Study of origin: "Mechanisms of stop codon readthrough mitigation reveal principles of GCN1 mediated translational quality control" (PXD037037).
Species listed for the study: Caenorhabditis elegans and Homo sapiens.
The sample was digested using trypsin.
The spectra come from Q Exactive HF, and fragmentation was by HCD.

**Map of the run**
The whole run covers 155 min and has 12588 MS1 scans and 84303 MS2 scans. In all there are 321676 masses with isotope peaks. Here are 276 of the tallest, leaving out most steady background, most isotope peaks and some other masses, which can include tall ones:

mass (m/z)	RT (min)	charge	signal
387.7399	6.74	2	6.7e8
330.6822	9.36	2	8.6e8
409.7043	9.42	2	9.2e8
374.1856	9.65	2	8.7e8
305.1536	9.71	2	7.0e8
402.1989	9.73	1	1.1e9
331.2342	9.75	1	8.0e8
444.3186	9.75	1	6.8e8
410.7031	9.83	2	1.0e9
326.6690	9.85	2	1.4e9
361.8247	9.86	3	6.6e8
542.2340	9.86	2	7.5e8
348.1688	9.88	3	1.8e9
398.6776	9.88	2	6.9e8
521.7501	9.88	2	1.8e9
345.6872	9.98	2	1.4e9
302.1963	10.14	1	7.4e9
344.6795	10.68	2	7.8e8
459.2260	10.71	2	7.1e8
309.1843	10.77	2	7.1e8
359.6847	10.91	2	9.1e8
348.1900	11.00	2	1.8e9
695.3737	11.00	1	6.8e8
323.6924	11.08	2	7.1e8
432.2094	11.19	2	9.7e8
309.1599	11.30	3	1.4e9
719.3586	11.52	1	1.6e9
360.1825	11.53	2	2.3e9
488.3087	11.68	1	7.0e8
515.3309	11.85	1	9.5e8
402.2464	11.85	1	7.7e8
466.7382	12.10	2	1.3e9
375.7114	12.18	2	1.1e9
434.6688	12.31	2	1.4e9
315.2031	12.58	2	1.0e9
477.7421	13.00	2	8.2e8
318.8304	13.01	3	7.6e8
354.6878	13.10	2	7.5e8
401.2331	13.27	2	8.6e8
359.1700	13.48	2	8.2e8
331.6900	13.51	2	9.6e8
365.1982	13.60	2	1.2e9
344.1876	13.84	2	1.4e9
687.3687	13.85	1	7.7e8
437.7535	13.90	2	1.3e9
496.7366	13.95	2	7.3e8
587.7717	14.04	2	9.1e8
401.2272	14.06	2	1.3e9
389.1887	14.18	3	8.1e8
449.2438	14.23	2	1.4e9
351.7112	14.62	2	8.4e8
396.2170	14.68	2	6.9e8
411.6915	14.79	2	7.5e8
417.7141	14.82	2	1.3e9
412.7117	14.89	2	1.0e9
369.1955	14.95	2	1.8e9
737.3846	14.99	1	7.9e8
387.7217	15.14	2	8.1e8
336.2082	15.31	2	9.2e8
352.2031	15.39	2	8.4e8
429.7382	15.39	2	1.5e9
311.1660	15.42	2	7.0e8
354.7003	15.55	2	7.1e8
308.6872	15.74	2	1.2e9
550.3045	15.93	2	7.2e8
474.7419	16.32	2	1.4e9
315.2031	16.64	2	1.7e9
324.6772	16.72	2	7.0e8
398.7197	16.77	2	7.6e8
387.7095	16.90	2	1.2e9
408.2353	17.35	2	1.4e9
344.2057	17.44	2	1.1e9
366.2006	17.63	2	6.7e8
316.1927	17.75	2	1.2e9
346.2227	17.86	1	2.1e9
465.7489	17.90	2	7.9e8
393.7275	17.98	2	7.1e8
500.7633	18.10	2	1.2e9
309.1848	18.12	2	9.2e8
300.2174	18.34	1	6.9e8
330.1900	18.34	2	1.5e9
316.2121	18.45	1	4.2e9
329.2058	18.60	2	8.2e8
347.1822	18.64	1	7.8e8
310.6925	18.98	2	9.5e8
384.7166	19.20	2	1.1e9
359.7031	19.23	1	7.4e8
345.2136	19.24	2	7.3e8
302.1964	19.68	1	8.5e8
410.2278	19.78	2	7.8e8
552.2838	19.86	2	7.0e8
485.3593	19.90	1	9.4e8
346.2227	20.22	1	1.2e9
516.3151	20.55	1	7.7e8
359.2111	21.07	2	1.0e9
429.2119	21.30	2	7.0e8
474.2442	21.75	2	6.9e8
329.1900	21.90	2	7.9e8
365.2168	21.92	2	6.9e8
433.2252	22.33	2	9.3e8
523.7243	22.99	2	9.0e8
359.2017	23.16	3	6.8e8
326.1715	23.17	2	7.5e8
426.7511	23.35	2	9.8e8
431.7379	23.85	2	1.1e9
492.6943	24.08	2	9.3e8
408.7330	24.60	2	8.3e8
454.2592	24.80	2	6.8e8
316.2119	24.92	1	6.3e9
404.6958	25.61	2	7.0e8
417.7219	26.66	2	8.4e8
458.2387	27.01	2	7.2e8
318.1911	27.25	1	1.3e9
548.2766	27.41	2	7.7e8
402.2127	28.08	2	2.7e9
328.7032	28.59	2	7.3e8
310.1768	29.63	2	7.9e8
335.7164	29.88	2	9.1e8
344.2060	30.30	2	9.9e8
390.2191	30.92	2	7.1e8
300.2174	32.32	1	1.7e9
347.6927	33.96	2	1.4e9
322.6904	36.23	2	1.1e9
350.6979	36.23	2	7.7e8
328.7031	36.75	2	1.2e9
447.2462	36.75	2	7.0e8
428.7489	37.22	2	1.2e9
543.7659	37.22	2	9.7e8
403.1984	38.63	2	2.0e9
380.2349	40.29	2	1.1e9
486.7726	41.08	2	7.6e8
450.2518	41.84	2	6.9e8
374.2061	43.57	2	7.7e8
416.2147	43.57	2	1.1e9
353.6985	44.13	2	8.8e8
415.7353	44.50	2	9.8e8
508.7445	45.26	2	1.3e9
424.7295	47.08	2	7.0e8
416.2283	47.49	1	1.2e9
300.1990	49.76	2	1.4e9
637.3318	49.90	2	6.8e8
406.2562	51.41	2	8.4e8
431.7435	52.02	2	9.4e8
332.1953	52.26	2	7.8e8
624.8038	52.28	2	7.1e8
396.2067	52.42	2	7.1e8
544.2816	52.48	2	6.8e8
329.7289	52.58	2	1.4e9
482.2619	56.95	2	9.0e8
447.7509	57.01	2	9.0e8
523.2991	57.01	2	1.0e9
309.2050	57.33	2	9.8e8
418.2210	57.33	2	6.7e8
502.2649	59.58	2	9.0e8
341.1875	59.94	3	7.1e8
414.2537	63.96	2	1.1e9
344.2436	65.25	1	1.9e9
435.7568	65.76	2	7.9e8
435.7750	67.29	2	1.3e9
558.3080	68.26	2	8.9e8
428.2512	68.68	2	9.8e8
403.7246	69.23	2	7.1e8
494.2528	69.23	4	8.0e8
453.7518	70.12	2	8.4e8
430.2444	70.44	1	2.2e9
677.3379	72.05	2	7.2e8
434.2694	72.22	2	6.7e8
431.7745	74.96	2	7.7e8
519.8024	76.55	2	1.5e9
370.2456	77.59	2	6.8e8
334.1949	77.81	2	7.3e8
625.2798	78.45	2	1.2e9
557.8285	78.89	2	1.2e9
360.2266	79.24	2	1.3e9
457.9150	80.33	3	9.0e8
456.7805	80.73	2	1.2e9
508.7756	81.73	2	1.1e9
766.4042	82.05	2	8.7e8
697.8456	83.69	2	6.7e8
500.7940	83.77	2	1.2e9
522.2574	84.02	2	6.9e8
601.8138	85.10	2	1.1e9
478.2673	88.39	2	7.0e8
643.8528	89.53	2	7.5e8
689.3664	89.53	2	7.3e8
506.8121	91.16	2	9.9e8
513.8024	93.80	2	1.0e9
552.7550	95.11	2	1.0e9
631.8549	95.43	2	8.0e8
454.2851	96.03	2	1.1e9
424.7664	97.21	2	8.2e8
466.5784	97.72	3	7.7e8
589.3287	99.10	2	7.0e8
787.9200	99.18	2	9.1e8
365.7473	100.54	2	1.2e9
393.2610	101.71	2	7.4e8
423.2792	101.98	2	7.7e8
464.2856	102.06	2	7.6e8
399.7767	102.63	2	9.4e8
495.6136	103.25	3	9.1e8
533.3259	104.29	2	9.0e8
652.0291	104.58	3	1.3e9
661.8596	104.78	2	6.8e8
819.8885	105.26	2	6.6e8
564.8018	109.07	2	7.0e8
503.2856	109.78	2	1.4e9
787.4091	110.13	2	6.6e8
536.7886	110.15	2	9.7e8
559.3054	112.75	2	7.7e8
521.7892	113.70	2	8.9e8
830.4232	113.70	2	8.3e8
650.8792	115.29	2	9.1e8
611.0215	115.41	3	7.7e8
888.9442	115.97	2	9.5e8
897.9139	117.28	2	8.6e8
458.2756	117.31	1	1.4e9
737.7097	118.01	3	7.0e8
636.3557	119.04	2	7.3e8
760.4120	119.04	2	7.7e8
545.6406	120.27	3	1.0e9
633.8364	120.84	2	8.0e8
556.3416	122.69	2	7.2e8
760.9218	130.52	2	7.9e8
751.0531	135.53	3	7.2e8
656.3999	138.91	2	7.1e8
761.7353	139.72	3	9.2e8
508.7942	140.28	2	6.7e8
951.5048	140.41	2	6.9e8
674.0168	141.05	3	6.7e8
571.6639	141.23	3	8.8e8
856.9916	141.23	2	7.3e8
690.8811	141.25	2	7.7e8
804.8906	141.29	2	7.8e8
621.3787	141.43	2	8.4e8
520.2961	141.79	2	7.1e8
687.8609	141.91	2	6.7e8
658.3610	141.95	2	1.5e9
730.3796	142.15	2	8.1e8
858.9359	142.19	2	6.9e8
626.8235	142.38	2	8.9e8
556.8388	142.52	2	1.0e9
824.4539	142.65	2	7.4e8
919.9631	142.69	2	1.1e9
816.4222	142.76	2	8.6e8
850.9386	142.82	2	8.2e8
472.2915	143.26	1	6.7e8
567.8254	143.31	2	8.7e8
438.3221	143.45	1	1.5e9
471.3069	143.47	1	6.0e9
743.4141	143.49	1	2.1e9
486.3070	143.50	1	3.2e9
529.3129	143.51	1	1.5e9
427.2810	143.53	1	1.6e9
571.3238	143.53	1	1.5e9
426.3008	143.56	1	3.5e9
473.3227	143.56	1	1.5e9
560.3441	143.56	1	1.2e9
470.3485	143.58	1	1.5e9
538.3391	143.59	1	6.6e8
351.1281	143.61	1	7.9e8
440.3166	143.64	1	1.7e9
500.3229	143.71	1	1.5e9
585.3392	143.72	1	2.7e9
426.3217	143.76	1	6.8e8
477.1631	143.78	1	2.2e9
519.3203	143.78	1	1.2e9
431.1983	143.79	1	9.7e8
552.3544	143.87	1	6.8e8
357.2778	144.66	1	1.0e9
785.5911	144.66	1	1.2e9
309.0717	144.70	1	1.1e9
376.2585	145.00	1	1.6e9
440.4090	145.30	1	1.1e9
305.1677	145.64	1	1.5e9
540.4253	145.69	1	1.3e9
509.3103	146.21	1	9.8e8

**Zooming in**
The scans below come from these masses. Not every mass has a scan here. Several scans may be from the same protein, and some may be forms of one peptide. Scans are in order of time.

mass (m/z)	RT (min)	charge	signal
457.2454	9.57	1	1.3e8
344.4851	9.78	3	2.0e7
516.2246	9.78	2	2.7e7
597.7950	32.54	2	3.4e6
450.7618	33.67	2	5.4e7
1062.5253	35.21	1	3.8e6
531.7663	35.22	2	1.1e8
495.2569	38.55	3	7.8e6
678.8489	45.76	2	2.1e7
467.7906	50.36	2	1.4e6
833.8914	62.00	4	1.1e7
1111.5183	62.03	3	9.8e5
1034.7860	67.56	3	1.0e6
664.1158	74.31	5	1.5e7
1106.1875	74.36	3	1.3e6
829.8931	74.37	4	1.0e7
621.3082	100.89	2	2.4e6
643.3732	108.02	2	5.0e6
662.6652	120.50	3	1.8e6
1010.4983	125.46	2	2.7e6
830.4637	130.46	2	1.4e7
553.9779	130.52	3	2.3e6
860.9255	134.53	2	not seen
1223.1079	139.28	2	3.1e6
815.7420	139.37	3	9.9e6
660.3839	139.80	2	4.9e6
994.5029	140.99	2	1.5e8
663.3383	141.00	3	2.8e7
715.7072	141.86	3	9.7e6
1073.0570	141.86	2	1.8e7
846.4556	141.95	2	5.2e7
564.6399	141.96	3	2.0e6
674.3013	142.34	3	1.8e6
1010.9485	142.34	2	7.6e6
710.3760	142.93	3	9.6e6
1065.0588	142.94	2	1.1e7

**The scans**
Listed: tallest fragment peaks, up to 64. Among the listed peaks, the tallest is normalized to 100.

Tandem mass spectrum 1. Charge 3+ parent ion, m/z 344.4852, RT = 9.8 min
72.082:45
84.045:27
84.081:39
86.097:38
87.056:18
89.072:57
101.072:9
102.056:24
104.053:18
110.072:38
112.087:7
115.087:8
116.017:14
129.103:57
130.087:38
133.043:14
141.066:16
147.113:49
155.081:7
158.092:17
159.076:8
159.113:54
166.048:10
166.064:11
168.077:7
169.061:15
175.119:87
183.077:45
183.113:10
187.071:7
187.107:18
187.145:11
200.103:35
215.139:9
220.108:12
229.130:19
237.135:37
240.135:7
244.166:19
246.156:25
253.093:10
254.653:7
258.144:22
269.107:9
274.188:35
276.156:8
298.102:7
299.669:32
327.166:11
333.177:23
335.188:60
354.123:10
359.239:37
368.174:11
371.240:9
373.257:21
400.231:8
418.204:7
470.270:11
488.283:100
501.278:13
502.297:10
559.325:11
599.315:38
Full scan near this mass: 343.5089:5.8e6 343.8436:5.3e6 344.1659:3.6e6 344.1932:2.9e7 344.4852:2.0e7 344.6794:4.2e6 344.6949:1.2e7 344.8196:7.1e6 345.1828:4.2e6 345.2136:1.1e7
Proposed sequence: VHMGNC(+57.02)GEK [near certain]
From: Acetyl-CoA acetyltransferase homolog, mitochondrial (kat-1, Q22100)
Ion assignments:
m/z 72.082: imm V
m/z 84.045: imm E-H2O
m/z 84.081: imm K-NH3
m/z 87.056: imm N
m/z 102.056: imm E
m/z 104.053: imm M
m/z 110.072: imm H
m/z 129.103: y1-H2O
m/z 130.087: y1-NH3
m/z 133.043: imm C(cam)
m/z 147.113: y1
m/z 237.135: b2
m/z 258.144: y2-H2O
m/z 276.156: y2
m/z 333.177: y3
m/z 368.174: b3

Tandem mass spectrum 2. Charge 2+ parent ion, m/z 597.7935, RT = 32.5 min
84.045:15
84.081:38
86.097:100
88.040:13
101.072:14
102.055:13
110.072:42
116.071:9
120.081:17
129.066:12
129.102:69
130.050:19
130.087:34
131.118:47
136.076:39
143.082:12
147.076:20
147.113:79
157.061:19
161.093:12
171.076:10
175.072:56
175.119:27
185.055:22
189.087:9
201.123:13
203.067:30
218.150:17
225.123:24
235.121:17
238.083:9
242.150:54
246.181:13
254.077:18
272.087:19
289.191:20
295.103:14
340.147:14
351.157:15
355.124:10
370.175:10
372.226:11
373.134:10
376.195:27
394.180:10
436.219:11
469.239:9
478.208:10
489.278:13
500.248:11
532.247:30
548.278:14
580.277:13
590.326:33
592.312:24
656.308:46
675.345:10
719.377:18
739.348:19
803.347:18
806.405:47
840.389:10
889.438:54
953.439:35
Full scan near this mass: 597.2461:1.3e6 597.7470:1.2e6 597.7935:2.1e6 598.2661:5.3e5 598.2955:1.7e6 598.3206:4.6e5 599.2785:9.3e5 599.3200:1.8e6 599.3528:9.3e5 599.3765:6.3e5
Proposed sequence: LQM(+15.99)SETLSGGR [near certain]
From: Actin-related protein 3 (arx-1, Q9N4I0)
Ion assignments:
m/z 84.045: imm E-H2O
m/z 86.097: imm L/I
m/z 101.072: imm Q
m/z 102.055: imm E
m/z 175.119: y1
m/z 225.123: b2-NH3
m/z 242.150: b2
m/z 376.195: y4
m/z 489.278: y5
m/z 532.247: y10-H2O 2+
m/z 590.326: y6
m/z 806.405: y8
m/z 889.438: y9-CH4SO
m/z 953.439: y9

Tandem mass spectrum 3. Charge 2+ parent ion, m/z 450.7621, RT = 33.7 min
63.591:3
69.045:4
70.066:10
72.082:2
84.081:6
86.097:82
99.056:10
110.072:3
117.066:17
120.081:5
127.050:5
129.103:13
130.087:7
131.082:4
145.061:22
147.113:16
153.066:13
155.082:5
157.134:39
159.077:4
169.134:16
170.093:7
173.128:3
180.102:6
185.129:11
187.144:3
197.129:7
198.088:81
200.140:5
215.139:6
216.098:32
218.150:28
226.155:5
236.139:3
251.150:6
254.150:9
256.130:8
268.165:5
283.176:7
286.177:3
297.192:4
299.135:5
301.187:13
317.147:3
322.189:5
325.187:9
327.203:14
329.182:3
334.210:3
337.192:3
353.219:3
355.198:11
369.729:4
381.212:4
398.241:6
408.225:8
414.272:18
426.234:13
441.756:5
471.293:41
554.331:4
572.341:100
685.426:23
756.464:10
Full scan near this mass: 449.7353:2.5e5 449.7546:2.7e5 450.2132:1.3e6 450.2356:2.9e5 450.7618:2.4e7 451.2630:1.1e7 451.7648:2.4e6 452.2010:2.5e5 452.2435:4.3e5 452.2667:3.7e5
Proposed sequence: GSAITGPVAK [near certain]
From: Large ribosomal subunit protein uL14 (rpl-23, P48158) (or a close relative)
Ion assignments:
m/z 70.066: imm P
m/z 72.082: imm V
m/z 84.081: imm K-NH3
m/z 86.097: imm L/I
m/z 117.066: a2
m/z 127.050: b2-H2O
m/z 129.103: y1-H2O
m/z 130.087: y1-NH3
m/z 131.082: SA-CO internal
m/z 145.061: b2
m/z 147.113: y1
m/z 155.082: GP internal
m/z 157.134: AI-CO internal
m/z 159.077: SA internal
m/z 169.134: PV-CO internal
m/z 185.129: AI internal
m/z 187.144: IT-CO internal
m/z 197.129: PV internal
m/z 198.088: b3-H2O
m/z 200.140: y2-H2O
m/z 215.139: IT internal
m/z 216.098: b3
m/z 218.150: y2
m/z 254.150: GPV internal
m/z 256.130: TGP internal
m/z 268.165: PVA internal
m/z 286.177: AIT internal
m/z 301.187: a4
m/z 325.187: GPVA internal
m/z 329.182: b4
m/z 334.210: y7-H2O 2+
m/z 355.198: TGPV internal
m/z 369.729: y8-H2O 2+
m/z 414.272: y4
m/z 441.756: p-H2O 2+
m/z 471.293: y5
m/z 554.331: y6-H2O
m/z 572.341: y6
m/z 685.426: y7
m/z 756.464: y8

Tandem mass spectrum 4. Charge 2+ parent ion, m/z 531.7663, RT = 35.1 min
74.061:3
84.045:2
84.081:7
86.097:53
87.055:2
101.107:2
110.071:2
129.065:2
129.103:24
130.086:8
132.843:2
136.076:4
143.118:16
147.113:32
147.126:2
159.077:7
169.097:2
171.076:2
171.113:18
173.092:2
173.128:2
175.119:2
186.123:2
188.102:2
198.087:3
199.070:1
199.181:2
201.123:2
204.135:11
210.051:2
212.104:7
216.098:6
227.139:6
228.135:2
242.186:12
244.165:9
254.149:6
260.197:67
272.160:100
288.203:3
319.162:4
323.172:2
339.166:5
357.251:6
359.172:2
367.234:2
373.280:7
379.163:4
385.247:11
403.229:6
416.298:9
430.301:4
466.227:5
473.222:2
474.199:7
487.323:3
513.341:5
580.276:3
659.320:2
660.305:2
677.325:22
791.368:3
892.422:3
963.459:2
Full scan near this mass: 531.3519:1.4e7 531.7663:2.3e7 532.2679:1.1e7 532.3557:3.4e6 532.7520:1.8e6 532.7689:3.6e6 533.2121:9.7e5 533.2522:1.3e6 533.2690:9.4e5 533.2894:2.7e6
Proposed sequence: VATNPNFDGK [near certain]
From: GB1/RHD3-type G domain-containing protein (atln-1, Q9BMU4)
Ion assignments:
m/z 74.061: imm T
m/z 84.081: imm K-NH3
m/z 87.055: imm N
m/z 101.107: imm K
m/z 129.103: y1-H2O
m/z 130.086: y1-NH3
m/z 143.118: a2
m/z 147.113: y1
m/z 171.113: b2
m/z 173.092: AT internal
m/z 186.123: y2-H2O
m/z 188.102: TN-CO internal
m/z 198.087: TN-H2O internal
m/z 204.135: y2
m/z 212.104: NP internal
m/z 216.098: TN internal
m/z 244.165: a3
m/z 254.149: b3-H2O
m/z 272.160: b3
m/z 319.162: y3
m/z 339.166: y6 2+
m/z 359.172: PNF internal
m/z 466.227: y4
m/z 473.222: y9-H2O 2+
m/z 474.199: PNFD internal
m/z 580.276: y5
m/z 659.320: y6-H2O
m/z 660.305: y6-NH3
m/z 677.325: y6
m/z 791.368: y7
m/z 892.422: y8
m/z 963.459: y9

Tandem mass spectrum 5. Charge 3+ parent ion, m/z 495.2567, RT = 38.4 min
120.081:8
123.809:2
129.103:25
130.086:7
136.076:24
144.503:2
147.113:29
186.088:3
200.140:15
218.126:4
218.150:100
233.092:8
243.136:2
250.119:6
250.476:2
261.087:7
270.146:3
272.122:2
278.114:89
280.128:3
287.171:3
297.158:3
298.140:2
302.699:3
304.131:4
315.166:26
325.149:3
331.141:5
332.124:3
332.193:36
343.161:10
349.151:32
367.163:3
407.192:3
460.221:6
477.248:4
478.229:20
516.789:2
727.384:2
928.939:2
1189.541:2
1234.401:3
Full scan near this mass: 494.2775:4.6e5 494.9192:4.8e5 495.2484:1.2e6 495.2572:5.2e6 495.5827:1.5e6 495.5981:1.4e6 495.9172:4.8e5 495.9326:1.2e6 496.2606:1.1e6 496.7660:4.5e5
Proposed sequence: none found

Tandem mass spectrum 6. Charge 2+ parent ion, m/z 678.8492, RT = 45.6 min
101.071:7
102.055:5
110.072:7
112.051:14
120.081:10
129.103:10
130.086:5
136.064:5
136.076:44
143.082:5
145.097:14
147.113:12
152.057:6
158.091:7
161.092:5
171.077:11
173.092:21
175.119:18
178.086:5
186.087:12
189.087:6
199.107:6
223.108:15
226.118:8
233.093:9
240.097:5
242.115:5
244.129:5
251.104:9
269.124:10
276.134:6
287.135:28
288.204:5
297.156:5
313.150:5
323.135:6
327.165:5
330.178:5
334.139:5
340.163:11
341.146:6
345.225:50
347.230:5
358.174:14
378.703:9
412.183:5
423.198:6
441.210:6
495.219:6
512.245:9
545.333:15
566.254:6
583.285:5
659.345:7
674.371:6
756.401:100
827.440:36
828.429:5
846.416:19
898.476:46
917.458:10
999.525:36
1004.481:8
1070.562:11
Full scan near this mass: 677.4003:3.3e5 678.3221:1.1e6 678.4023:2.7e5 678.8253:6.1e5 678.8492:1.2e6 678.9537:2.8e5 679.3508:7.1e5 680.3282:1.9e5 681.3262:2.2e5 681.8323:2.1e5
Proposed sequence: TANATAAPGAADGLR [near certain]
From: GB1/RHD3-type G domain-containing protein (atln-1, Q9BMU4)
Ion assignments:
m/z 143.082: AA internal
m/z 145.097: a2
m/z 158.091: y1-NH3
m/z 173.092: b2
m/z 175.119: y1
m/z 186.087: AN internal
m/z 226.118: APG internal
m/z 244.129: ATA internal
m/z 269.124: b3-H2O
m/z 287.135: b3
m/z 288.204: y2
m/z 297.156: AAPG internal
m/z 330.178: y7 2+
m/z 340.163: b4-H2O
m/z 341.146: b4-NH3
m/z 345.225: y3
m/z 358.174: b4
m/z 378.703: y8 2+
m/z 412.183: PGAAD internal
m/z 441.210: b5-H2O
m/z 512.245: b6-H2O
m/z 583.285: b7-H2O
m/z 659.345: y7
m/z 756.401: y8
m/z 827.440: y9
m/z 898.476: y10
m/z 999.525: y11
m/z 1070.562: y12

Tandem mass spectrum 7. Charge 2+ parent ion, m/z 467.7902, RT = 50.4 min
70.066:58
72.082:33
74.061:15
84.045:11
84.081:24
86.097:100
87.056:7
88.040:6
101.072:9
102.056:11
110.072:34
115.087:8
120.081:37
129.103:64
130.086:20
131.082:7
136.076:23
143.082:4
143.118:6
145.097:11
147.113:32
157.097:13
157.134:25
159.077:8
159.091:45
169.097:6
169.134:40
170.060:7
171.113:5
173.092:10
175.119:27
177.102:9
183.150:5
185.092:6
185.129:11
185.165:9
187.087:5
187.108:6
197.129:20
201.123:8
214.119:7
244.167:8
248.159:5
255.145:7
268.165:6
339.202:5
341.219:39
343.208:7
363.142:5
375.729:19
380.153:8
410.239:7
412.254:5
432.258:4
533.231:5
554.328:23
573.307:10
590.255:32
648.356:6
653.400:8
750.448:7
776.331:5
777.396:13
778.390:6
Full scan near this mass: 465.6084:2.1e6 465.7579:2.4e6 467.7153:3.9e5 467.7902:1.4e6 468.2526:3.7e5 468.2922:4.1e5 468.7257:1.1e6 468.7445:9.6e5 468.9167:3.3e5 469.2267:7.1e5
Proposed sequence: LAPVAAAPPK [near certain]
From: ADP-ribosylation factor GTPase-activating protein 1 (CELE_K02B12.7, P90904)
Ion assignments:
m/z 70.066: imm P
m/z 72.082: imm V
m/z 84.081: imm K-NH3
m/z 86.097: imm L/I
m/z 129.103: y1-H2O
m/z 130.086: y1-NH3
m/z 147.113: y1
m/z 157.134: a2
m/z 185.129: b2
m/z 214.119: AAA internal
m/z 244.167: y2
m/z 268.165: APV internal
m/z 339.202: APVA internal
m/z 341.219: y3
m/z 375.729: y8 2+
m/z 410.239: PVAAA internal
m/z 412.254: y4
m/z 554.328: y6
m/z 653.400: y7
m/z 750.448: y8

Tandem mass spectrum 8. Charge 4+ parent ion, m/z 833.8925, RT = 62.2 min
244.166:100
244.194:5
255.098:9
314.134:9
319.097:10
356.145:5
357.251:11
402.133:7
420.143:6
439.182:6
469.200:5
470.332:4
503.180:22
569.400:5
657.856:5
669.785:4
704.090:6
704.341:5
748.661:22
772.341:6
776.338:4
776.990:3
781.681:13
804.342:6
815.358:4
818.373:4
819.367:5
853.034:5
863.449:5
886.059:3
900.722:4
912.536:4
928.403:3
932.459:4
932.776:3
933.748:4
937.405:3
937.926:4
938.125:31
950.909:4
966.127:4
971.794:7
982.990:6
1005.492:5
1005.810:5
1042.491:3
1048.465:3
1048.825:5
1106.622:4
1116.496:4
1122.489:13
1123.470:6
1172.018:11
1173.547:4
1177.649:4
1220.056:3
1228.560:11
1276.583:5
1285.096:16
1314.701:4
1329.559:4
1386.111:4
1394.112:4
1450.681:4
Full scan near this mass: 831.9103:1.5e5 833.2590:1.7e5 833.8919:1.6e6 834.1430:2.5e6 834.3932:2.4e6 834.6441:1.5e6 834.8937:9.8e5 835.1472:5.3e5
Proposed sequence: (+42.01)-M(+15.99)ETTPQNEHNEHQQQQHAGHVEDVLLPK [very likely]
From: GB1/RHD3-type G domain-containing protein (atln-1, Q9BMU4)
Ion assignments:
m/z 244.166: y2
m/z 255.098: b2-CH4SO
m/z 319.097: b2
m/z 356.145: b3-CH4SO
m/z 357.251: y3
m/z 402.133: b3-H2O
m/z 420.143: b3
m/z 469.200: PQNE internal
m/z 470.332: y4
m/z 503.180: b4-H2O
m/z 569.400: y5
m/z 657.856: y12 2+
m/z 912.536: y8
m/z 938.125: y24 3+
m/z 971.794: y25 3+
m/z 1005.492: y26 3+
m/z 1106.622: y10
m/z 1177.649: y11
m/z 1285.096: y22-H2O 2+
m/z 1314.701: y12

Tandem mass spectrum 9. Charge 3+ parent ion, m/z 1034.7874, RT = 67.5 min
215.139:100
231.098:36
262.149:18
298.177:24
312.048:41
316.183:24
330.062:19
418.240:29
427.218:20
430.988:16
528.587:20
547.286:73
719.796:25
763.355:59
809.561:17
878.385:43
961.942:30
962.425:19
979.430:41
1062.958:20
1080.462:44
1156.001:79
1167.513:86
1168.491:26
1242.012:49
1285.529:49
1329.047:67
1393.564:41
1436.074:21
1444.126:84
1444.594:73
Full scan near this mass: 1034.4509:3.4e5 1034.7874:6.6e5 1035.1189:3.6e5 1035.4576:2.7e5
Proposed sequence: TLTESSGDGESDRYATTYSTTDTDEGVSR picked at isotope +1 [near certain]
From: SWI/SNF chromatin-remodeling accessory subunit 1 (ham-3, Q09646)
Ion assignments:
m/z 215.139: b2
m/z 231.098: TE internal
m/z 262.149: y2
m/z 298.177: b3-H2O
m/z 316.183: b3
m/z 418.240: y4
m/z 427.218: b4-H2O
m/z 547.286: y5
m/z 763.355: y7
m/z 878.385: y8
m/z 961.942: y17 2+
m/z 979.430: y9
m/z 1062.958: y19 2+
m/z 1080.462: y10
m/z 1156.001: y21 2+
m/z 1167.513: y11
m/z 1242.012: y23 2+
m/z 1285.529: y24 2+
m/z 1329.047: y25 2+
m/z 1393.564: y26 2+
m/z 1444.126: y27 2+

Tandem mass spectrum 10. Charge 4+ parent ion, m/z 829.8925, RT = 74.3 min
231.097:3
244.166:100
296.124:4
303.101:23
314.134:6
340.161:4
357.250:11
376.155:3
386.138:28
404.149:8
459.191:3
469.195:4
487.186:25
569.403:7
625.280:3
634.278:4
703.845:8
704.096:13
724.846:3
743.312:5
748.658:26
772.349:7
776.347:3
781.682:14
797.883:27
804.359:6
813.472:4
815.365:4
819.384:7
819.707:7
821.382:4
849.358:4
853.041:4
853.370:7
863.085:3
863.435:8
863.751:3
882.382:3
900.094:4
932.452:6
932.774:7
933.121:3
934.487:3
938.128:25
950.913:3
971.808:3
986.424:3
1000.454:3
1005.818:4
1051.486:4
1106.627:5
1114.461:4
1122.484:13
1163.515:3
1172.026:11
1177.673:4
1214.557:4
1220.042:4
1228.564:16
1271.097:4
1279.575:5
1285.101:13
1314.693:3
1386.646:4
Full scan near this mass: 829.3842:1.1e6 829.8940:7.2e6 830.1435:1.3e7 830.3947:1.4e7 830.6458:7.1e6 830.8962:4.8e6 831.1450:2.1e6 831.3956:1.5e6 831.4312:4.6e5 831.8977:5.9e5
Against scan 8, the neutral mass is about 16.00 Da lighter. Recurring here: scan 8's y2, y3, y5, y10, y24 3+ and y25 3+. Moved by the same mass: that scan's b2 to 303.101, b3 to 404.149.
Proposed sequence: (+42.01)-METTPQNEHNEHQQQQHAGHVEDVLLPK [very likely]
From: GB1/RHD3-type G domain-containing protein (atln-1, Q9BMU4)
Ion assignments:
m/z 231.097: ET internal
m/z 244.166: y2
m/z 303.101: b2
m/z 340.161: PQN internal
m/z 357.250: y3
m/z 376.155: a3
m/z 386.138: b3-H2O
m/z 404.149: b3
m/z 487.186: b4-H2O
m/z 569.403: y5
m/z 813.472: y7
m/z 863.085: y22 3+
m/z 938.128: y24 3+
m/z 971.808: y25 3+
m/z 1106.627: y10

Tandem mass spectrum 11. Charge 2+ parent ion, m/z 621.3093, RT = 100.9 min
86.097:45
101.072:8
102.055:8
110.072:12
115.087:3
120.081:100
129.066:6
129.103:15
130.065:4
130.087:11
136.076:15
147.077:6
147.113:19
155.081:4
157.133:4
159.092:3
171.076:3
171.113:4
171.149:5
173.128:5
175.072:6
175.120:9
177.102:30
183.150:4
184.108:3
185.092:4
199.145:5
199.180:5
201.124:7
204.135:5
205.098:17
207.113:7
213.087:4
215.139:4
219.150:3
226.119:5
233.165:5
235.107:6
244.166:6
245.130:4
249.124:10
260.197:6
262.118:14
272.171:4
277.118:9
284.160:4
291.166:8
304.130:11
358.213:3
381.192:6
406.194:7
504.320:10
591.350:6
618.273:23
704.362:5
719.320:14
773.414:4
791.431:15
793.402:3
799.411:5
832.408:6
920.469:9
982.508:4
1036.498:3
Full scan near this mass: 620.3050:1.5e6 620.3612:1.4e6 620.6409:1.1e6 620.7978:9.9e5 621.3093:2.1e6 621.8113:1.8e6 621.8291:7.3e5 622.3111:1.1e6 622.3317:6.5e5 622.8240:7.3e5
Proposed sequence: SSFEAESPFLK [near certain]
From: Protein PAT1 homolog 1 (patr-1, Q20374)
Ion assignments:
m/z 86.097: imm L/I
m/z 102.055: imm E
m/z 120.081: imm F
m/z 129.103: y1-H2O
m/z 130.087: y1-NH3
m/z 147.077: a2
m/z 147.113: y1
m/z 175.072: b2
m/z 185.092: SP internal
m/z 207.113: SF-CO internal
m/z 235.107: SF internal
m/z 245.130: PF internal
m/z 249.124: FE-CO internal
m/z 260.197: y2
m/z 277.118: FE internal
m/z 304.130: b3-H2O
m/z 358.213: PFL internal
m/z 504.320: y4
m/z 591.350: y5
m/z 773.414: y7-H2O
m/z 791.431: y7
m/z 920.469: y8

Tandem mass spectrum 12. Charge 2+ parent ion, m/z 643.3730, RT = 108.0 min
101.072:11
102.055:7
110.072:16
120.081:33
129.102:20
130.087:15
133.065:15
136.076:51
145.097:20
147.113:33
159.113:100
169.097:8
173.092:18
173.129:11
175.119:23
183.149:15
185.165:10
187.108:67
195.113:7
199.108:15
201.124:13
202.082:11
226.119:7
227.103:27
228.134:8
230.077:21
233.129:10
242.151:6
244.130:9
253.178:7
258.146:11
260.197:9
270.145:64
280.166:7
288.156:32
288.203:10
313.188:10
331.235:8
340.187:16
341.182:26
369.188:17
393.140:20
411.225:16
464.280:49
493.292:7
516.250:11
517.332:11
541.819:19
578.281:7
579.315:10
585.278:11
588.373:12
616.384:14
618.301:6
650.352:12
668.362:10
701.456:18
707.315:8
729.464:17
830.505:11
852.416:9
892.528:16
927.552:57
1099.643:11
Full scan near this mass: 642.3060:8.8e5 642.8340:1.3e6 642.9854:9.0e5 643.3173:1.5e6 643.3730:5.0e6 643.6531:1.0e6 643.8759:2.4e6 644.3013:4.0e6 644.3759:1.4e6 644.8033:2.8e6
Proposed sequence: SVTAPELASVAIK [near certain]
From: Acetyl-CoA acetyltransferase homolog, mitochondrial (kat-1, Q22100)
Ion assignments:
m/z 102.055: imm E
m/z 129.102: y1-H2O
m/z 130.087: y1-NH3
m/z 145.097: TA-CO internal
m/z 147.113: y1
m/z 159.113: a2
m/z 169.097: b2-H2O
m/z 173.092: TA internal
m/z 173.129: VT-CO internal
m/z 187.108: b2
m/z 199.108: PE-CO internal
m/z 201.124: VT internal
m/z 227.103: PE internal
m/z 258.146: ASV internal
m/z 260.197: y2
m/z 270.145: b3-H2O
m/z 288.156: b3
m/z 331.235: y3
m/z 340.187: PEL internal
m/z 341.182: b4-H2O
m/z 411.225: APEL internal
m/z 464.280: y9 2+
m/z 517.332: y5
m/z 588.373: y6
m/z 701.456: y7
m/z 830.505: y8
m/z 927.552: y9
m/z 1099.643: y11

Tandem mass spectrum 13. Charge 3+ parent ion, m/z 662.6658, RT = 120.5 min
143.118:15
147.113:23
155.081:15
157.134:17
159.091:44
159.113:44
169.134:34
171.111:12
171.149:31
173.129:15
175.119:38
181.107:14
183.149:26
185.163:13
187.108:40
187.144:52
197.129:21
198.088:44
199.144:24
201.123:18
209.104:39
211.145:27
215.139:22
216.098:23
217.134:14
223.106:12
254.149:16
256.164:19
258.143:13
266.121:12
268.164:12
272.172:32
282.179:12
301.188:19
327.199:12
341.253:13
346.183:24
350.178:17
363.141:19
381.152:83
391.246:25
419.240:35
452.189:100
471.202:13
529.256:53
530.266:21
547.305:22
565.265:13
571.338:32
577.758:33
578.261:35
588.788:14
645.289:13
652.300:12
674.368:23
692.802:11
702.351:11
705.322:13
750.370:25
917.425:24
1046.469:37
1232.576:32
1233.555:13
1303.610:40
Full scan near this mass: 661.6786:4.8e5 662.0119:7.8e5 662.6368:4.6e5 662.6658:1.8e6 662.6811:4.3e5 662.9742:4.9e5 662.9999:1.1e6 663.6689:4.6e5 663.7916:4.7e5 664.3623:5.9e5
Against scan 3, the neutral mass is about 1085.47 Da heavier. Shared peaks include scan 3's b3. Shifted by that mass: that scan's y1 to 1232.576 (y9 here), y2 to 1303.610 (y10 here).
Proposed sequence: GSAITGPVAK(+58.01)EC(+57.02)ADLWPR [likely]
From: Large ribosomal subunit protein uL14 (rpl-23, P48158) (or a close relative), if the peptide is right
Ion assignments:
m/z 159.091: imm W
m/z 175.119: y1
m/z 198.088: b3-H2O
m/z 216.098: b3
m/z 254.149: GPV internal
m/z 268.164: PVA internal
m/z 272.172: y2
m/z 571.338: y4
m/z 750.370: y12 2+
m/z 917.425: y7
m/z 1046.469: y8
m/z 1232.576: y9
m/z 1303.610: y10

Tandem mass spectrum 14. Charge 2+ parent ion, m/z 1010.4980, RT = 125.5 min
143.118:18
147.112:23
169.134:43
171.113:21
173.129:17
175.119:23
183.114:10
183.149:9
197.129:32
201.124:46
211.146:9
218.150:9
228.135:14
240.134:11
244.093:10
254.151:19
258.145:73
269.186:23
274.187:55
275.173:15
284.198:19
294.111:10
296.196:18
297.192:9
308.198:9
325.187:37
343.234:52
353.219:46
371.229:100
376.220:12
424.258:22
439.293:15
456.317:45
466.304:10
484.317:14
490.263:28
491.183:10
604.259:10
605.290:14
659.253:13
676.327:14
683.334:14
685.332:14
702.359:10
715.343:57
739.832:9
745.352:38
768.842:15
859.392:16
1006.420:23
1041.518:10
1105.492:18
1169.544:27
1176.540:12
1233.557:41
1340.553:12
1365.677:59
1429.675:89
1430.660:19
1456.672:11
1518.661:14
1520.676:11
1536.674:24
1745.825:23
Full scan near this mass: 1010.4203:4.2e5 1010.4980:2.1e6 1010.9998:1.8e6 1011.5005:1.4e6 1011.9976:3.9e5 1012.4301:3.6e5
Proposed sequence: ISLGLPVGAVM(+31.99)NC(+57.02)ADNTGAK [very likely]
From: Large ribosomal subunit protein uL14 (rpl-23, P48158)
Ion assignments:
m/z 147.112: y1
m/z 173.129: a2
m/z 183.114: b2-H2O
m/z 201.124: b2
m/z 218.150: y2
m/z 228.135: VGA internal
m/z 254.151: PVG internal
m/z 258.145: y3-NH3
m/z 275.173: y3
m/z 284.198: LGL internal
m/z 296.196: b3-H2O
m/z 325.187: PVGA internal
m/z 343.234: a4
m/z 353.219: b4-H2O
m/z 371.229: b4
m/z 376.220: y4
m/z 424.258: PVGAV internal
m/z 456.317: a5
m/z 466.304: b5-H2O
m/z 484.317: b5
m/z 490.263: y5
m/z 605.290: y6
m/z 676.327: y7
m/z 768.842: y15 2+
m/z 1340.553: y13
m/z 1518.661: y15-H2O
m/z 1536.674: y15
m/z 1745.825: b17

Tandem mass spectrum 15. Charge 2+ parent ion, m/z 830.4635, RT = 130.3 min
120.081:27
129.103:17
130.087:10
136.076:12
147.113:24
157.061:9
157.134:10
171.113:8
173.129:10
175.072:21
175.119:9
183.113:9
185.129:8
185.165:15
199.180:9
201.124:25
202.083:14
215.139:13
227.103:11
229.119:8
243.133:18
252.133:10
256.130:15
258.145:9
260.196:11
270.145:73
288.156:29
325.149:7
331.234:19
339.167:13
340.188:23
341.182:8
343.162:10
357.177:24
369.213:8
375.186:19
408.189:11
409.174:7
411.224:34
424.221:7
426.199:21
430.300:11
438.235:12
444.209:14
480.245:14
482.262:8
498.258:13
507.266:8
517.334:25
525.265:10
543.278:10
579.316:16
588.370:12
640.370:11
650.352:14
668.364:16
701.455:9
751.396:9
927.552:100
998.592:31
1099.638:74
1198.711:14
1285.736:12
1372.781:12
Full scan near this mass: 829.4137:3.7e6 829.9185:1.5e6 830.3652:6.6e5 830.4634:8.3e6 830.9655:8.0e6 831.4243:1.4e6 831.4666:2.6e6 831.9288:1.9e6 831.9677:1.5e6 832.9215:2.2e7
Compared with scan 12, this peptide measures about 374.18 Da heavier. Recurring here: that scan's y1, y2, y3, y5, y6, y7, y9 and y11.
Proposed sequence: SSLSSVTAPELASVAIK [near certain]
From: Acetyl-CoA acetyltransferase homolog, mitochondrial (kat-1, Q22100)
Ion assignments:
m/z 129.103: y1-H2O
m/z 130.087: y1-NH3
m/z 147.113: y1
m/z 157.061: b2-H2O
m/z 157.134: LA-CO internal
m/z 171.113: VA internal
m/z 173.129: SL-CO internal
m/z 175.072: b2
m/z 183.113: SL-H2O internal
m/z 185.129: LA internal
m/z 201.124: SL internal
m/z 215.139: EL-CO internal
m/z 227.103: PE internal
m/z 243.133: EL internal
m/z 258.145: ASV internal
m/z 260.196: y2
m/z 270.145: b3-H2O
m/z 288.156: b3
m/z 331.234: y3
m/z 340.188: PEL internal
m/z 357.177: b4-H2O
m/z 369.213: VTAP internal
m/z 375.186: b4
m/z 411.224: APEL internal
m/z 430.300: y4
m/z 444.209: b5-H2O
m/z 498.258: PELAS internal
m/z 517.334: y5
m/z 543.278: b6-H2O
m/z 588.370: y6
m/z 701.455: y7
m/z 927.552: y9
m/z 998.592: y10
m/z 1099.638: y11
m/z 1198.711: y12
m/z 1285.736: y13
m/z 1372.781: y14

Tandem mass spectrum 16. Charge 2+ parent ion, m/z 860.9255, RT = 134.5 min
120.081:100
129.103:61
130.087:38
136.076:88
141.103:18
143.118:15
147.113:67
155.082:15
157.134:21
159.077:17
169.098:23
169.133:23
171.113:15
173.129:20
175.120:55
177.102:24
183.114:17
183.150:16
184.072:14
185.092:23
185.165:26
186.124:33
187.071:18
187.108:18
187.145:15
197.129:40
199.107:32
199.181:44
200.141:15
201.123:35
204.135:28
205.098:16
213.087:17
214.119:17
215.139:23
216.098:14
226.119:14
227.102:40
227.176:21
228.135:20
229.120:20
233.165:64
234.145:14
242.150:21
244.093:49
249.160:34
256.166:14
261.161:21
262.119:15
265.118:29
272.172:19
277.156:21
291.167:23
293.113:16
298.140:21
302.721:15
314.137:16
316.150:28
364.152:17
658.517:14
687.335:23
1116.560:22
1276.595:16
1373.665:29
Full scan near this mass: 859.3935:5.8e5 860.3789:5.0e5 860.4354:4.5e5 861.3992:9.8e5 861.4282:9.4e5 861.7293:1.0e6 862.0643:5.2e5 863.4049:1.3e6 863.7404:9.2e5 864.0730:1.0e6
Proposed sequence: YIAPC(+57.02)MDSADLIVPR [very likely]
From: Uridine kinase (CELE_F19B6.1, H2L2A8)
Ion assignments:
m/z 136.076: imm Y
m/z 175.120: y1
m/z 249.160: a2
m/z 272.172: y2
m/z 277.156: b2
m/z 687.335: y12 2+
m/z 1276.595: y11
m/z 1373.665: y12

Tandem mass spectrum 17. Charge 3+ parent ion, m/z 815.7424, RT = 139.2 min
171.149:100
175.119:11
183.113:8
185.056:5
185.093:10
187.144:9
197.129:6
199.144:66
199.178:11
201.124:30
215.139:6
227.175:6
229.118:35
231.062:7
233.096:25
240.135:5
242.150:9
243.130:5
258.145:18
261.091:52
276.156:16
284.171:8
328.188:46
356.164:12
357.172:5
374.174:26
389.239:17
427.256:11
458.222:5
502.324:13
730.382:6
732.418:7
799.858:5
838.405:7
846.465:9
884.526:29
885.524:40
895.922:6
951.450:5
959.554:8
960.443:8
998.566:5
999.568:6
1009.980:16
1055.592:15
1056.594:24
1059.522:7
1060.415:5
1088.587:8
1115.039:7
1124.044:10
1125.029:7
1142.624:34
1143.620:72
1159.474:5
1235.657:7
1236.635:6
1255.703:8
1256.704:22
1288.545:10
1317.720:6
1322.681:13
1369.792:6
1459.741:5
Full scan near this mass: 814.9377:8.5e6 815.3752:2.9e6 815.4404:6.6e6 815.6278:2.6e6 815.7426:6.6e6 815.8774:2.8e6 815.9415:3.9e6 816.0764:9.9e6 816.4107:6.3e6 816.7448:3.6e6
Proposed sequence: VVEVVEDTDHSFELNTELLEK [near certain]
From: GB1/RHD3-type G domain-containing protein (atln-1, Q9BMU4)
Ion assignments:
m/z 171.149: a2
m/z 199.144: b2
m/z 201.124: VE-CO internal
m/z 227.175: LL internal
m/z 229.118: VE internal
m/z 258.145: y2-H2O
m/z 276.156: y2
m/z 328.188: b3
m/z 389.239: y3
m/z 427.256: b4
m/z 458.222: ELNT internal
m/z 502.324: y4
m/z 730.382: y12 2+
m/z 732.418: y6
m/z 838.405: y14 2+
m/z 846.465: y7
m/z 895.922: y15 2+
m/z 951.450: y16-H2O 2+
m/z 959.554: y8
m/z 960.443: y16 2+
m/z 1009.980: y17 2+
m/z 1059.522: y18 2+
m/z 1088.587: y9
m/z 1115.039: y19-H2O 2+
m/z 1124.044: y19 2+
m/z 1235.657: y10
m/z 1322.681: y11
m/z 1459.741: y12

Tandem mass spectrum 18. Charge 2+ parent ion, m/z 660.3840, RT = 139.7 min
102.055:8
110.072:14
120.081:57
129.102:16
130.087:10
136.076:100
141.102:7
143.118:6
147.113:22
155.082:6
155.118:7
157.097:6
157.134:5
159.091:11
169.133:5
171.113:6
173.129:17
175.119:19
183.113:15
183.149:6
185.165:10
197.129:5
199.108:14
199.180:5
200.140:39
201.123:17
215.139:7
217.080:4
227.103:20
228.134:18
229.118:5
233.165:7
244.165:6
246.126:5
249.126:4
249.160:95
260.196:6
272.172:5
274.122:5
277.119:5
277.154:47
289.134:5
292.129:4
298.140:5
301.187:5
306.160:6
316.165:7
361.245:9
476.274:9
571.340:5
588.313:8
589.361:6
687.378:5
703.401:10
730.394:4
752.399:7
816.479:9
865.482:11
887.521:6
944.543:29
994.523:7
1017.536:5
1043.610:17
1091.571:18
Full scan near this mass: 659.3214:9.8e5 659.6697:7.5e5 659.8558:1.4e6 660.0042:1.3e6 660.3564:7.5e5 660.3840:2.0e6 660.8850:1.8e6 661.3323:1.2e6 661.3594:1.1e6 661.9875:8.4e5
Proposed sequence: YLVGALNLDTLK [near certain]
From: Protein PAT1 homolog 1 (patr-1, Q20374)
Ion assignments:
m/z 129.102: y1-H2O
m/z 130.087: y1-NH3
m/z 136.076: imm Y
m/z 147.113: y1
m/z 157.097: VG internal
m/z 197.129: TL-H2O internal
m/z 200.140: LN-CO internal
m/z 201.123: LD-CO internal
m/z 215.139: TL internal
m/z 217.080: DT internal
m/z 228.134: LN internal
m/z 229.118: LD internal
m/z 249.160: a2
m/z 260.196: y2
m/z 277.154: b2
m/z 361.245: y3
m/z 476.274: y4
m/z 571.340: y5-H2O
m/z 589.361: y5
m/z 703.401: y6
m/z 816.479: y7
m/z 887.521: y8
m/z 944.543: y9
m/z 1043.610: y10

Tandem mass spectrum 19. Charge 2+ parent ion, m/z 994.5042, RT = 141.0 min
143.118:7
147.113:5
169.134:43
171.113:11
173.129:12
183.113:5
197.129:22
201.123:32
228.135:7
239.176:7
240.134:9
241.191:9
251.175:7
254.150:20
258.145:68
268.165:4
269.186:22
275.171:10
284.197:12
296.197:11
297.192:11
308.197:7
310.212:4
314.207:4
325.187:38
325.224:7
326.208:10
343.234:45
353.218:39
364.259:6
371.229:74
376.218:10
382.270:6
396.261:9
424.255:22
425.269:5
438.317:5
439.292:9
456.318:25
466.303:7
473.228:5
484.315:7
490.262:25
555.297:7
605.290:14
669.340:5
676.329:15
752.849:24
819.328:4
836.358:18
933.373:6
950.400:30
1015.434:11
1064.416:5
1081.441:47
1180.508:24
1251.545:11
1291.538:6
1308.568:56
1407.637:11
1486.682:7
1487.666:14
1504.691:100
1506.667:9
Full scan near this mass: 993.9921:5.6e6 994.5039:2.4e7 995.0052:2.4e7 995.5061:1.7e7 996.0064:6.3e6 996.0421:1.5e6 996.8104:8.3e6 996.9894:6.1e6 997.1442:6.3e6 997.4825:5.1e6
Against scan 14, this peptide measures about 31.99 Da lighter. Shared peaks include that scan's b4, b5, y1, y3, y4, y5, y6 and y7. Shifted by that mass, divided by the ion's charge: that scan's y13 to 1308.568, y15 to 1504.691, y15 2+ to 752.849.
Proposed sequence: ISLGLPVGAVMNC(+57.02)ADNTGAK [near certain]
From: Large ribosomal subunit protein uL14 (rpl-23, P48158)
Ion assignments:
m/z 143.118: LG-CO internal
m/z 147.113: y1
m/z 169.134: PV-CO internal
m/z 171.113: LG internal
m/z 173.129: a2
m/z 183.113: b2-H2O
m/z 197.129: PV internal
m/z 201.123: b2
m/z 228.135: VGA internal
m/z 254.150: PVG internal
m/z 258.145: y3-NH3
m/z 268.165: GLP internal
m/z 275.171: y3
m/z 284.197: LGL internal
m/z 296.197: b3-H2O
m/z 310.212: LPV internal
m/z 314.207: b3
m/z 325.187: PVGA internal
m/z 343.234: a4
m/z 353.218: b4-H2O
m/z 371.229: b4
m/z 376.218: y4
m/z 424.255: PVGAV internal
m/z 456.318: a5
m/z 466.303: b5-H2O
m/z 484.315: b5
m/z 490.262: y5
m/z 555.297: PVGAVM internal
m/z 605.290: y6
m/z 676.329: y7
m/z 752.849: y15 2+
m/z 819.328: y8-NH3
m/z 836.358: y8
m/z 933.373: y9-NH3
m/z 950.400: y9
m/z 1064.416: y10-NH3
m/z 1081.441: y10
m/z 1180.508: y11
m/z 1251.545: y12
m/z 1291.538: y13-NH3
m/z 1308.568: y13
m/z 1407.637: y14
m/z 1486.682: y15-H2O
m/z 1487.666: y15-NH3
m/z 1504.691: y15

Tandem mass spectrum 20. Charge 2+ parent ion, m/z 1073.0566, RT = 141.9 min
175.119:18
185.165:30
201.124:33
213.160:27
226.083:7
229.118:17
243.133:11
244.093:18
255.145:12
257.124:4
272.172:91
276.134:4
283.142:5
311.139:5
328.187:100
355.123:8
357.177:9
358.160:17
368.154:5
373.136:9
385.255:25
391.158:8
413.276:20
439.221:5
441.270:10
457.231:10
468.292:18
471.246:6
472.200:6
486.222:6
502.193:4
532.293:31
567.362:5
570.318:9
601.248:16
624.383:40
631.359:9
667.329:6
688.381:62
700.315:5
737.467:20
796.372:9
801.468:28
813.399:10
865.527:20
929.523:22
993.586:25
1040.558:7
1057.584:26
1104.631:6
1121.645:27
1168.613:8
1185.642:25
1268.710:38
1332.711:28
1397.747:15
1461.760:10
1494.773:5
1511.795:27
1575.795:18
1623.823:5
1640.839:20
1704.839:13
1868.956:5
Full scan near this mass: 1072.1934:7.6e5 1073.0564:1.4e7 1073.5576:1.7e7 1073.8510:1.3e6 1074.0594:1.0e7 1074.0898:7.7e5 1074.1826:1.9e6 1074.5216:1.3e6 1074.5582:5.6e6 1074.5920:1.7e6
Proposed sequence: LVDIENEFQQQLGVM(+15.99)IPR [near certain]
From: GB1/RHD3-type G domain-containing protein (atln-1, Q9BMU4)
Ion assignments:
m/z 175.119: y1
m/z 185.165: a2
m/z 201.124: DI-CO internal
m/z 213.160: b2
m/z 226.083: EN-H2O internal
m/z 229.118: DI internal
m/z 243.133: IE internal
m/z 244.093: EN internal
m/z 255.145: y2-NH3
m/z 257.124: QQ internal
m/z 272.172: y2
m/z 276.134: FQ internal
m/z 328.187: b3
m/z 355.123: ENE-H2O internal
m/z 357.177: IEN internal
m/z 358.160: DIE internal
m/z 373.136: ENE internal
m/z 385.255: y3
m/z 391.158: NEF internal
m/z 413.276: a4
m/z 441.270: b4
m/z 457.231: VDIE internal
m/z 468.292: y4-CH4SO
m/z 486.222: IENE internal
m/z 532.293: y4
m/z 567.362: y5-CH4SO
m/z 570.318: b5
m/z 624.383: y6-CH4SO
m/z 631.359: y5
m/z 667.329: b6-NH3
m/z 688.381: y6
m/z 737.467: y7-CH4SO
m/z 796.372: b7-NH3
m/z 801.468: y7
m/z 813.399: b7
m/z 865.527: y8-CH4SO
m/z 929.523: y8
m/z 993.586: y9-CH4SO
m/z 1040.558: y9-NH3
m/z 1057.584: y9
m/z 1121.645: y10-CH4SO
m/z 1168.613: y10-NH3
m/z 1185.642: y10
m/z 1268.710: y11-CH4SO
m/z 1332.711: y11
m/z 1397.747: y12-CH4SO
m/z 1461.760: y12
m/z 1511.795: y13-CH4SO
m/z 1575.795: y13
m/z 1640.839: y14-CH4SO
m/z 1704.839: y14
m/z 1868.956: y16-CH4SO

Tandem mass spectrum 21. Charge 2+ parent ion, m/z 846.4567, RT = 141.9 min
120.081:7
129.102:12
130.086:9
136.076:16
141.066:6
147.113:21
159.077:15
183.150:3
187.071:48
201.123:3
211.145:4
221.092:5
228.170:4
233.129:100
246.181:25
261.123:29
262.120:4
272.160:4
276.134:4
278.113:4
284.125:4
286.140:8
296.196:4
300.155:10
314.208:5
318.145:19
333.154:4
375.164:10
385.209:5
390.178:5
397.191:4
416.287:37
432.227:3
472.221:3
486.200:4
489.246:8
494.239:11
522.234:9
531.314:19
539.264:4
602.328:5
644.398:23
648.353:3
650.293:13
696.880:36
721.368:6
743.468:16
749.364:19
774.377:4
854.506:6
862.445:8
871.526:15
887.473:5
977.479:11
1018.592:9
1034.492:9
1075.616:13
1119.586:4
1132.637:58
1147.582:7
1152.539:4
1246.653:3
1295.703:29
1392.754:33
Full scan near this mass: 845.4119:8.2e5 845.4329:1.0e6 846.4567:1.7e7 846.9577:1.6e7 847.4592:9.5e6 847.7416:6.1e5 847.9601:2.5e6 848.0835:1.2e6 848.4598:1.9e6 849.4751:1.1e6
Proposed sequence: GEIPYGGFQVIDGIVK [near certain]
From: Acetyl-CoA acetyltransferase homolog, mitochondrial (kat-1, Q22100)
Ion assignments:
m/z 120.081: imm F
m/z 129.102: y1-H2O
m/z 130.086: y1-NH3
m/z 136.076: imm Y
m/z 147.113: y1
m/z 159.077: a2
m/z 183.150: IP-CO internal
m/z 187.071: b2
m/z 211.145: IP internal
m/z 221.092: YG internal
m/z 228.170: y2-H2O
m/z 233.129: PY-CO internal
m/z 246.181: y2
m/z 261.123: PY internal
m/z 262.120: GGF internal
m/z 272.160: a3
m/z 276.134: FQ internal
m/z 278.113: YGG internal
m/z 286.140: IDG internal
m/z 300.155: b3
m/z 318.145: PYG internal
m/z 333.154: GFQ internal
m/z 375.164: PYGG internal
m/z 385.209: VIDG internal
m/z 390.178: GGFQ internal
m/z 416.287: y4
m/z 432.227: GFQV internal
m/z 522.234: PYGGF internal
m/z 531.314: y5
m/z 644.398: y6
m/z 648.353: y12 2+
m/z 650.293: PYGGFQ internal
m/z 696.880: y13 2+
m/z 743.468: y7
m/z 854.506: y8-NH3
m/z 871.526: y8
m/z 1018.592: y9
m/z 1075.616: y10
m/z 1132.637: y11
m/z 1295.703: y12
m/z 1392.754: y13

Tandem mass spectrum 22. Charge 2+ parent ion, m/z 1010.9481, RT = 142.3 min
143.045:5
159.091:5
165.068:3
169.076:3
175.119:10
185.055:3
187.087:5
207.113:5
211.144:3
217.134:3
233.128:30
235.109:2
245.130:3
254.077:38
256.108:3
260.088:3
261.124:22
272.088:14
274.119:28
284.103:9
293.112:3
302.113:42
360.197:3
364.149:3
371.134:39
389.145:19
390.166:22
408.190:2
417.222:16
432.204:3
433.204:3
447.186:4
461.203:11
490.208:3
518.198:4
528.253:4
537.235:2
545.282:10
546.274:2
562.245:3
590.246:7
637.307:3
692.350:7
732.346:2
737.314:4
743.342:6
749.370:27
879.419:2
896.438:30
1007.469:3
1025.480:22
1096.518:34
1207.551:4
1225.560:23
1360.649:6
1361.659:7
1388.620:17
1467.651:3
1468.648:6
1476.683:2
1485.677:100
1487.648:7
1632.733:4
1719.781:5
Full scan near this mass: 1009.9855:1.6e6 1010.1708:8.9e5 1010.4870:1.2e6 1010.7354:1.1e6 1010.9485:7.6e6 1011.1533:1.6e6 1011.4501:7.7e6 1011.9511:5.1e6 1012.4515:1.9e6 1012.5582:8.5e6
Proposed sequence: DWSFPYEAEFGFQGGQR [near certain]
From: GB1/RHD3-type G domain-containing protein (atln-1, Q9BMU4)
Ion assignments:
m/z 159.091: imm W
m/z 175.119: y1
m/z 207.113: SF-CO internal
m/z 217.134: FP-CO internal
m/z 233.128: PY-CO internal
m/z 235.109: SF internal
m/z 245.130: FP internal
m/z 261.124: PY internal
m/z 274.119: a2
m/z 284.103: b2-H2O
m/z 293.112: YE internal
m/z 302.113: b2
m/z 360.197: y3
m/z 364.149: YEA internal
m/z 371.134: b3-H2O
m/z 389.145: b3
m/z 390.166: PYE internal
m/z 408.190: FPY internal
m/z 417.222: y4
m/z 461.203: PYEA internal
m/z 518.198: b4-H2O
m/z 528.253: y5-NH3
m/z 537.235: FPYE internal
m/z 545.282: y5
m/z 590.246: PYEAE internal
m/z 692.350: y6
m/z 732.346: y7-NH3
m/z 737.314: PYEAEF internal
m/z 743.342: y13 2+
m/z 749.370: y7
m/z 879.419: y8-NH3
m/z 896.438: y8
m/z 1007.469: y9-H2O
m/z 1025.480: y9
m/z 1096.518: y10
m/z 1207.551: y11-H2O
m/z 1225.560: y11
m/z 1388.620: y12
m/z 1468.648: y13-NH3
m/z 1485.677: y13
m/z 1632.733: y14
m/z 1719.781: y15

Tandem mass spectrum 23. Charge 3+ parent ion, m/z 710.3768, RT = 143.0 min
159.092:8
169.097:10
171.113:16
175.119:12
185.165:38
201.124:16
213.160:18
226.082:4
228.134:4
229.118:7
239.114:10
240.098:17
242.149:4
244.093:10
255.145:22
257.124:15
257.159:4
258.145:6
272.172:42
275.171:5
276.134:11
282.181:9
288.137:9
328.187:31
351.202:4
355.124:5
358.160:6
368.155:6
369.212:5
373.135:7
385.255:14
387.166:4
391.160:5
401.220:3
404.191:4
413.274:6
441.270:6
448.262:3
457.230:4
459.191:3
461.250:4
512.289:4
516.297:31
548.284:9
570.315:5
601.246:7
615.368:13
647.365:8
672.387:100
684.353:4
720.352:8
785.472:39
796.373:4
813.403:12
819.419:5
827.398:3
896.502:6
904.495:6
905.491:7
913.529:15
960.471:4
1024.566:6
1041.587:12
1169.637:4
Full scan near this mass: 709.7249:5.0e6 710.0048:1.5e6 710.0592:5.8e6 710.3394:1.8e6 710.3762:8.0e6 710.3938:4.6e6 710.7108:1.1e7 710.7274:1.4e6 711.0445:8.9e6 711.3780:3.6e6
Compared with scan 20, this peptide measures about 15.99 Da lighter. Shared peaks include that scan's b2, b3, b4, b5, b7, y1, y2 and y3. Shifted by that mass: that scan's y4 to 516.297, y5 to 615.368, y6 to 672.387, y7 to 785.472, y8 to 913.529.
Proposed sequence: LVDIENEFQQQLGVMIPR [near certain]
From: GB1/RHD3-type G domain-containing protein (atln-1, Q9BMU4)
Ion assignments:
m/z 171.113: LG internal
m/z 175.119: y1
m/z 185.165: a2
m/z 201.124: DI-CO internal
m/z 213.160: b2
m/z 226.082: EN-H2O internal
m/z 229.118: DI internal
m/z 242.149: QL internal
m/z 244.093: EN internal
m/z 255.145: y2-NH3
m/z 257.124: QQ internal
m/z 272.172: y2
m/z 276.134: FQ internal
m/z 288.137: GVM internal
m/z 328.187: b3
m/z 355.124: ENE-H2O internal
m/z 358.160: DIE internal
m/z 373.135: ENE internal
m/z 385.255: y3
m/z 391.160: NEF internal
m/z 401.220: LGVM internal
m/z 404.191: FQQ internal
m/z 413.274: a4
m/z 441.270: b4
m/z 457.230: VDIE internal
m/z 516.297: y4
m/z 570.315: b5
m/z 615.368: y5
m/z 672.387: y6
m/z 684.353: b6
m/z 785.472: y7
m/z 796.373: b7-NH3
m/z 813.403: b7
m/z 896.502: y8-NH3
m/z 913.529: y8
m/z 960.471: b8
m/z 1024.566: y9-NH3
m/z 1041.587: y9
m/z 1169.637: y10

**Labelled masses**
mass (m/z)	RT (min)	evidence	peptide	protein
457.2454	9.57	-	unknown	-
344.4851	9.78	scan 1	VHMGNC(+57.02)GEK	kat-1
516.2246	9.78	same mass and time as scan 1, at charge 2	VHMGNC(+57.02)GEK	kat-1
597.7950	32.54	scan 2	LQM(+15.99)SETLSGGR	arx-1
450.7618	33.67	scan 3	GSAITGPVAK	rpl-23 (or a close relative)
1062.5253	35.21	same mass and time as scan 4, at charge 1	VATNPNFDGK	atln-1
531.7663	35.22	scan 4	VATNPNFDGK	atln-1
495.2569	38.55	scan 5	unknown	-
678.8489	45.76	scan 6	TANATAAPGAADGLR	atln-1
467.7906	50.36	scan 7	LAPVAAAPPK	ADP-ribosylation factor GTPase-activating protein 1 (P90904)
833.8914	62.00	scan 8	(+42.01)-M(+15.99)ETTPQNEHNEHQQQQHAGHVEDVLLPK	atln-1
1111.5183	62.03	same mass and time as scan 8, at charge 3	(+42.01)-M(+15.99)ETTPQNEHNEHQQQQHAGHVEDVLLPK	atln-1
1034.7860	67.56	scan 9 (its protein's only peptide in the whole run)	TLTESSGDGESDRYATTYSTTDTDEGVSR picked at isotope +1	ham-3 (rests on one peptide)
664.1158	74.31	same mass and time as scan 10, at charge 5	(+42.01)-METTPQNEHNEHQQQQHAGHVEDVLLPK	atln-1
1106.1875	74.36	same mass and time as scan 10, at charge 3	(+42.01)-METTPQNEHNEHQQQQHAGHVEDVLLPK	atln-1
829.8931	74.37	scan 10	(+42.01)-METTPQNEHNEHQQQQHAGHVEDVLLPK	atln-1
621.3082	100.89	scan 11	SSFEAESPFLK	patr-1
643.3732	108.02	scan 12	SVTAPELASVAIK	kat-1
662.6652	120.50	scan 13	GSAITGPVAK(+58.01)EC(+57.02)ADLWPR (uncertain)	rpl-23 (or a close relative), if the peptide is right
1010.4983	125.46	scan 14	ISLGLPVGAVM(+31.99)NC(+57.02)ADNTGAK	rpl-23
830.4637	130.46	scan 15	SSLSSVTAPELASVAIK	kat-1
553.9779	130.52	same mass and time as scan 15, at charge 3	SSLSSVTAPELASVAIK	kat-1
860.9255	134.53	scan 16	YIAPC(+57.02)MDSADLIVPR	Uridine kinase (H2L2A8)
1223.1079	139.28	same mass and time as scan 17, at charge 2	VVEVVEDTDHSFELNTELLEK	atln-1
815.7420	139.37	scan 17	VVEVVEDTDHSFELNTELLEK	atln-1
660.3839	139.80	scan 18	YLVGALNLDTLK	patr-1
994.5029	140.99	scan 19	ISLGLPVGAVMNC(+57.02)ADNTGAK	rpl-23
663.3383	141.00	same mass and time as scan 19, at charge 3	ISLGLPVGAVMNC(+57.02)ADNTGAK	rpl-23
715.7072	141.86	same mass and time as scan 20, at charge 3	LVDIENEFQQQLGVM(+15.99)IPR	atln-1
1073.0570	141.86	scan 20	LVDIENEFQQQLGVM(+15.99)IPR	atln-1
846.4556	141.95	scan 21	GEIPYGGFQVIDGIVK	kat-1
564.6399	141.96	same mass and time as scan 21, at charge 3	GEIPYGGFQVIDGIVK	kat-1
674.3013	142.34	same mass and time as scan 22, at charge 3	DWSFPYEAEFGFQGGQR	atln-1
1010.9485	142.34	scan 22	DWSFPYEAEFGFQGGQR	atln-1
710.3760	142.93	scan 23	LVDIENEFQQQLGVMIPR	atln-1
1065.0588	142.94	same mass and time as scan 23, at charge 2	LVDIENEFQQQLGVMIPR	atln-1

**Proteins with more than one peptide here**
- Scans 1, 12, 15 and 21: 4 peptides of Acetyl-CoA acetyltransferase homolog, mitochondrial (kat-1, Q22100). These scans cover residues 39-55, 148-163 and 173-181 of its 407 residues.
- Scans 3, 14 and 19: 2 peptides of Large ribosomal subunit protein uL14 (rpl-23, P48158). These scans cover residues 16-35 and 114-123 of its 140 residues. 1 of the peptides could also come from a close relative. Scan 13 may belong here too.
- Scans 4, 6, 8, 10, 17, 20, 22 and 23: 6 peptides of GB1/RHD3-type G domain-containing protein (atln-1, Q9BMU4). These scans cover residues 1-28, 35-55, 229-245, 287-314 and 556-570 of its 573 residues.
- Scans 11 and 18: 2 peptides of Protein PAT1 homolog 1 (patr-1, Q20374). These scans cover residues 113-123 and 733-744 of its 833 residues.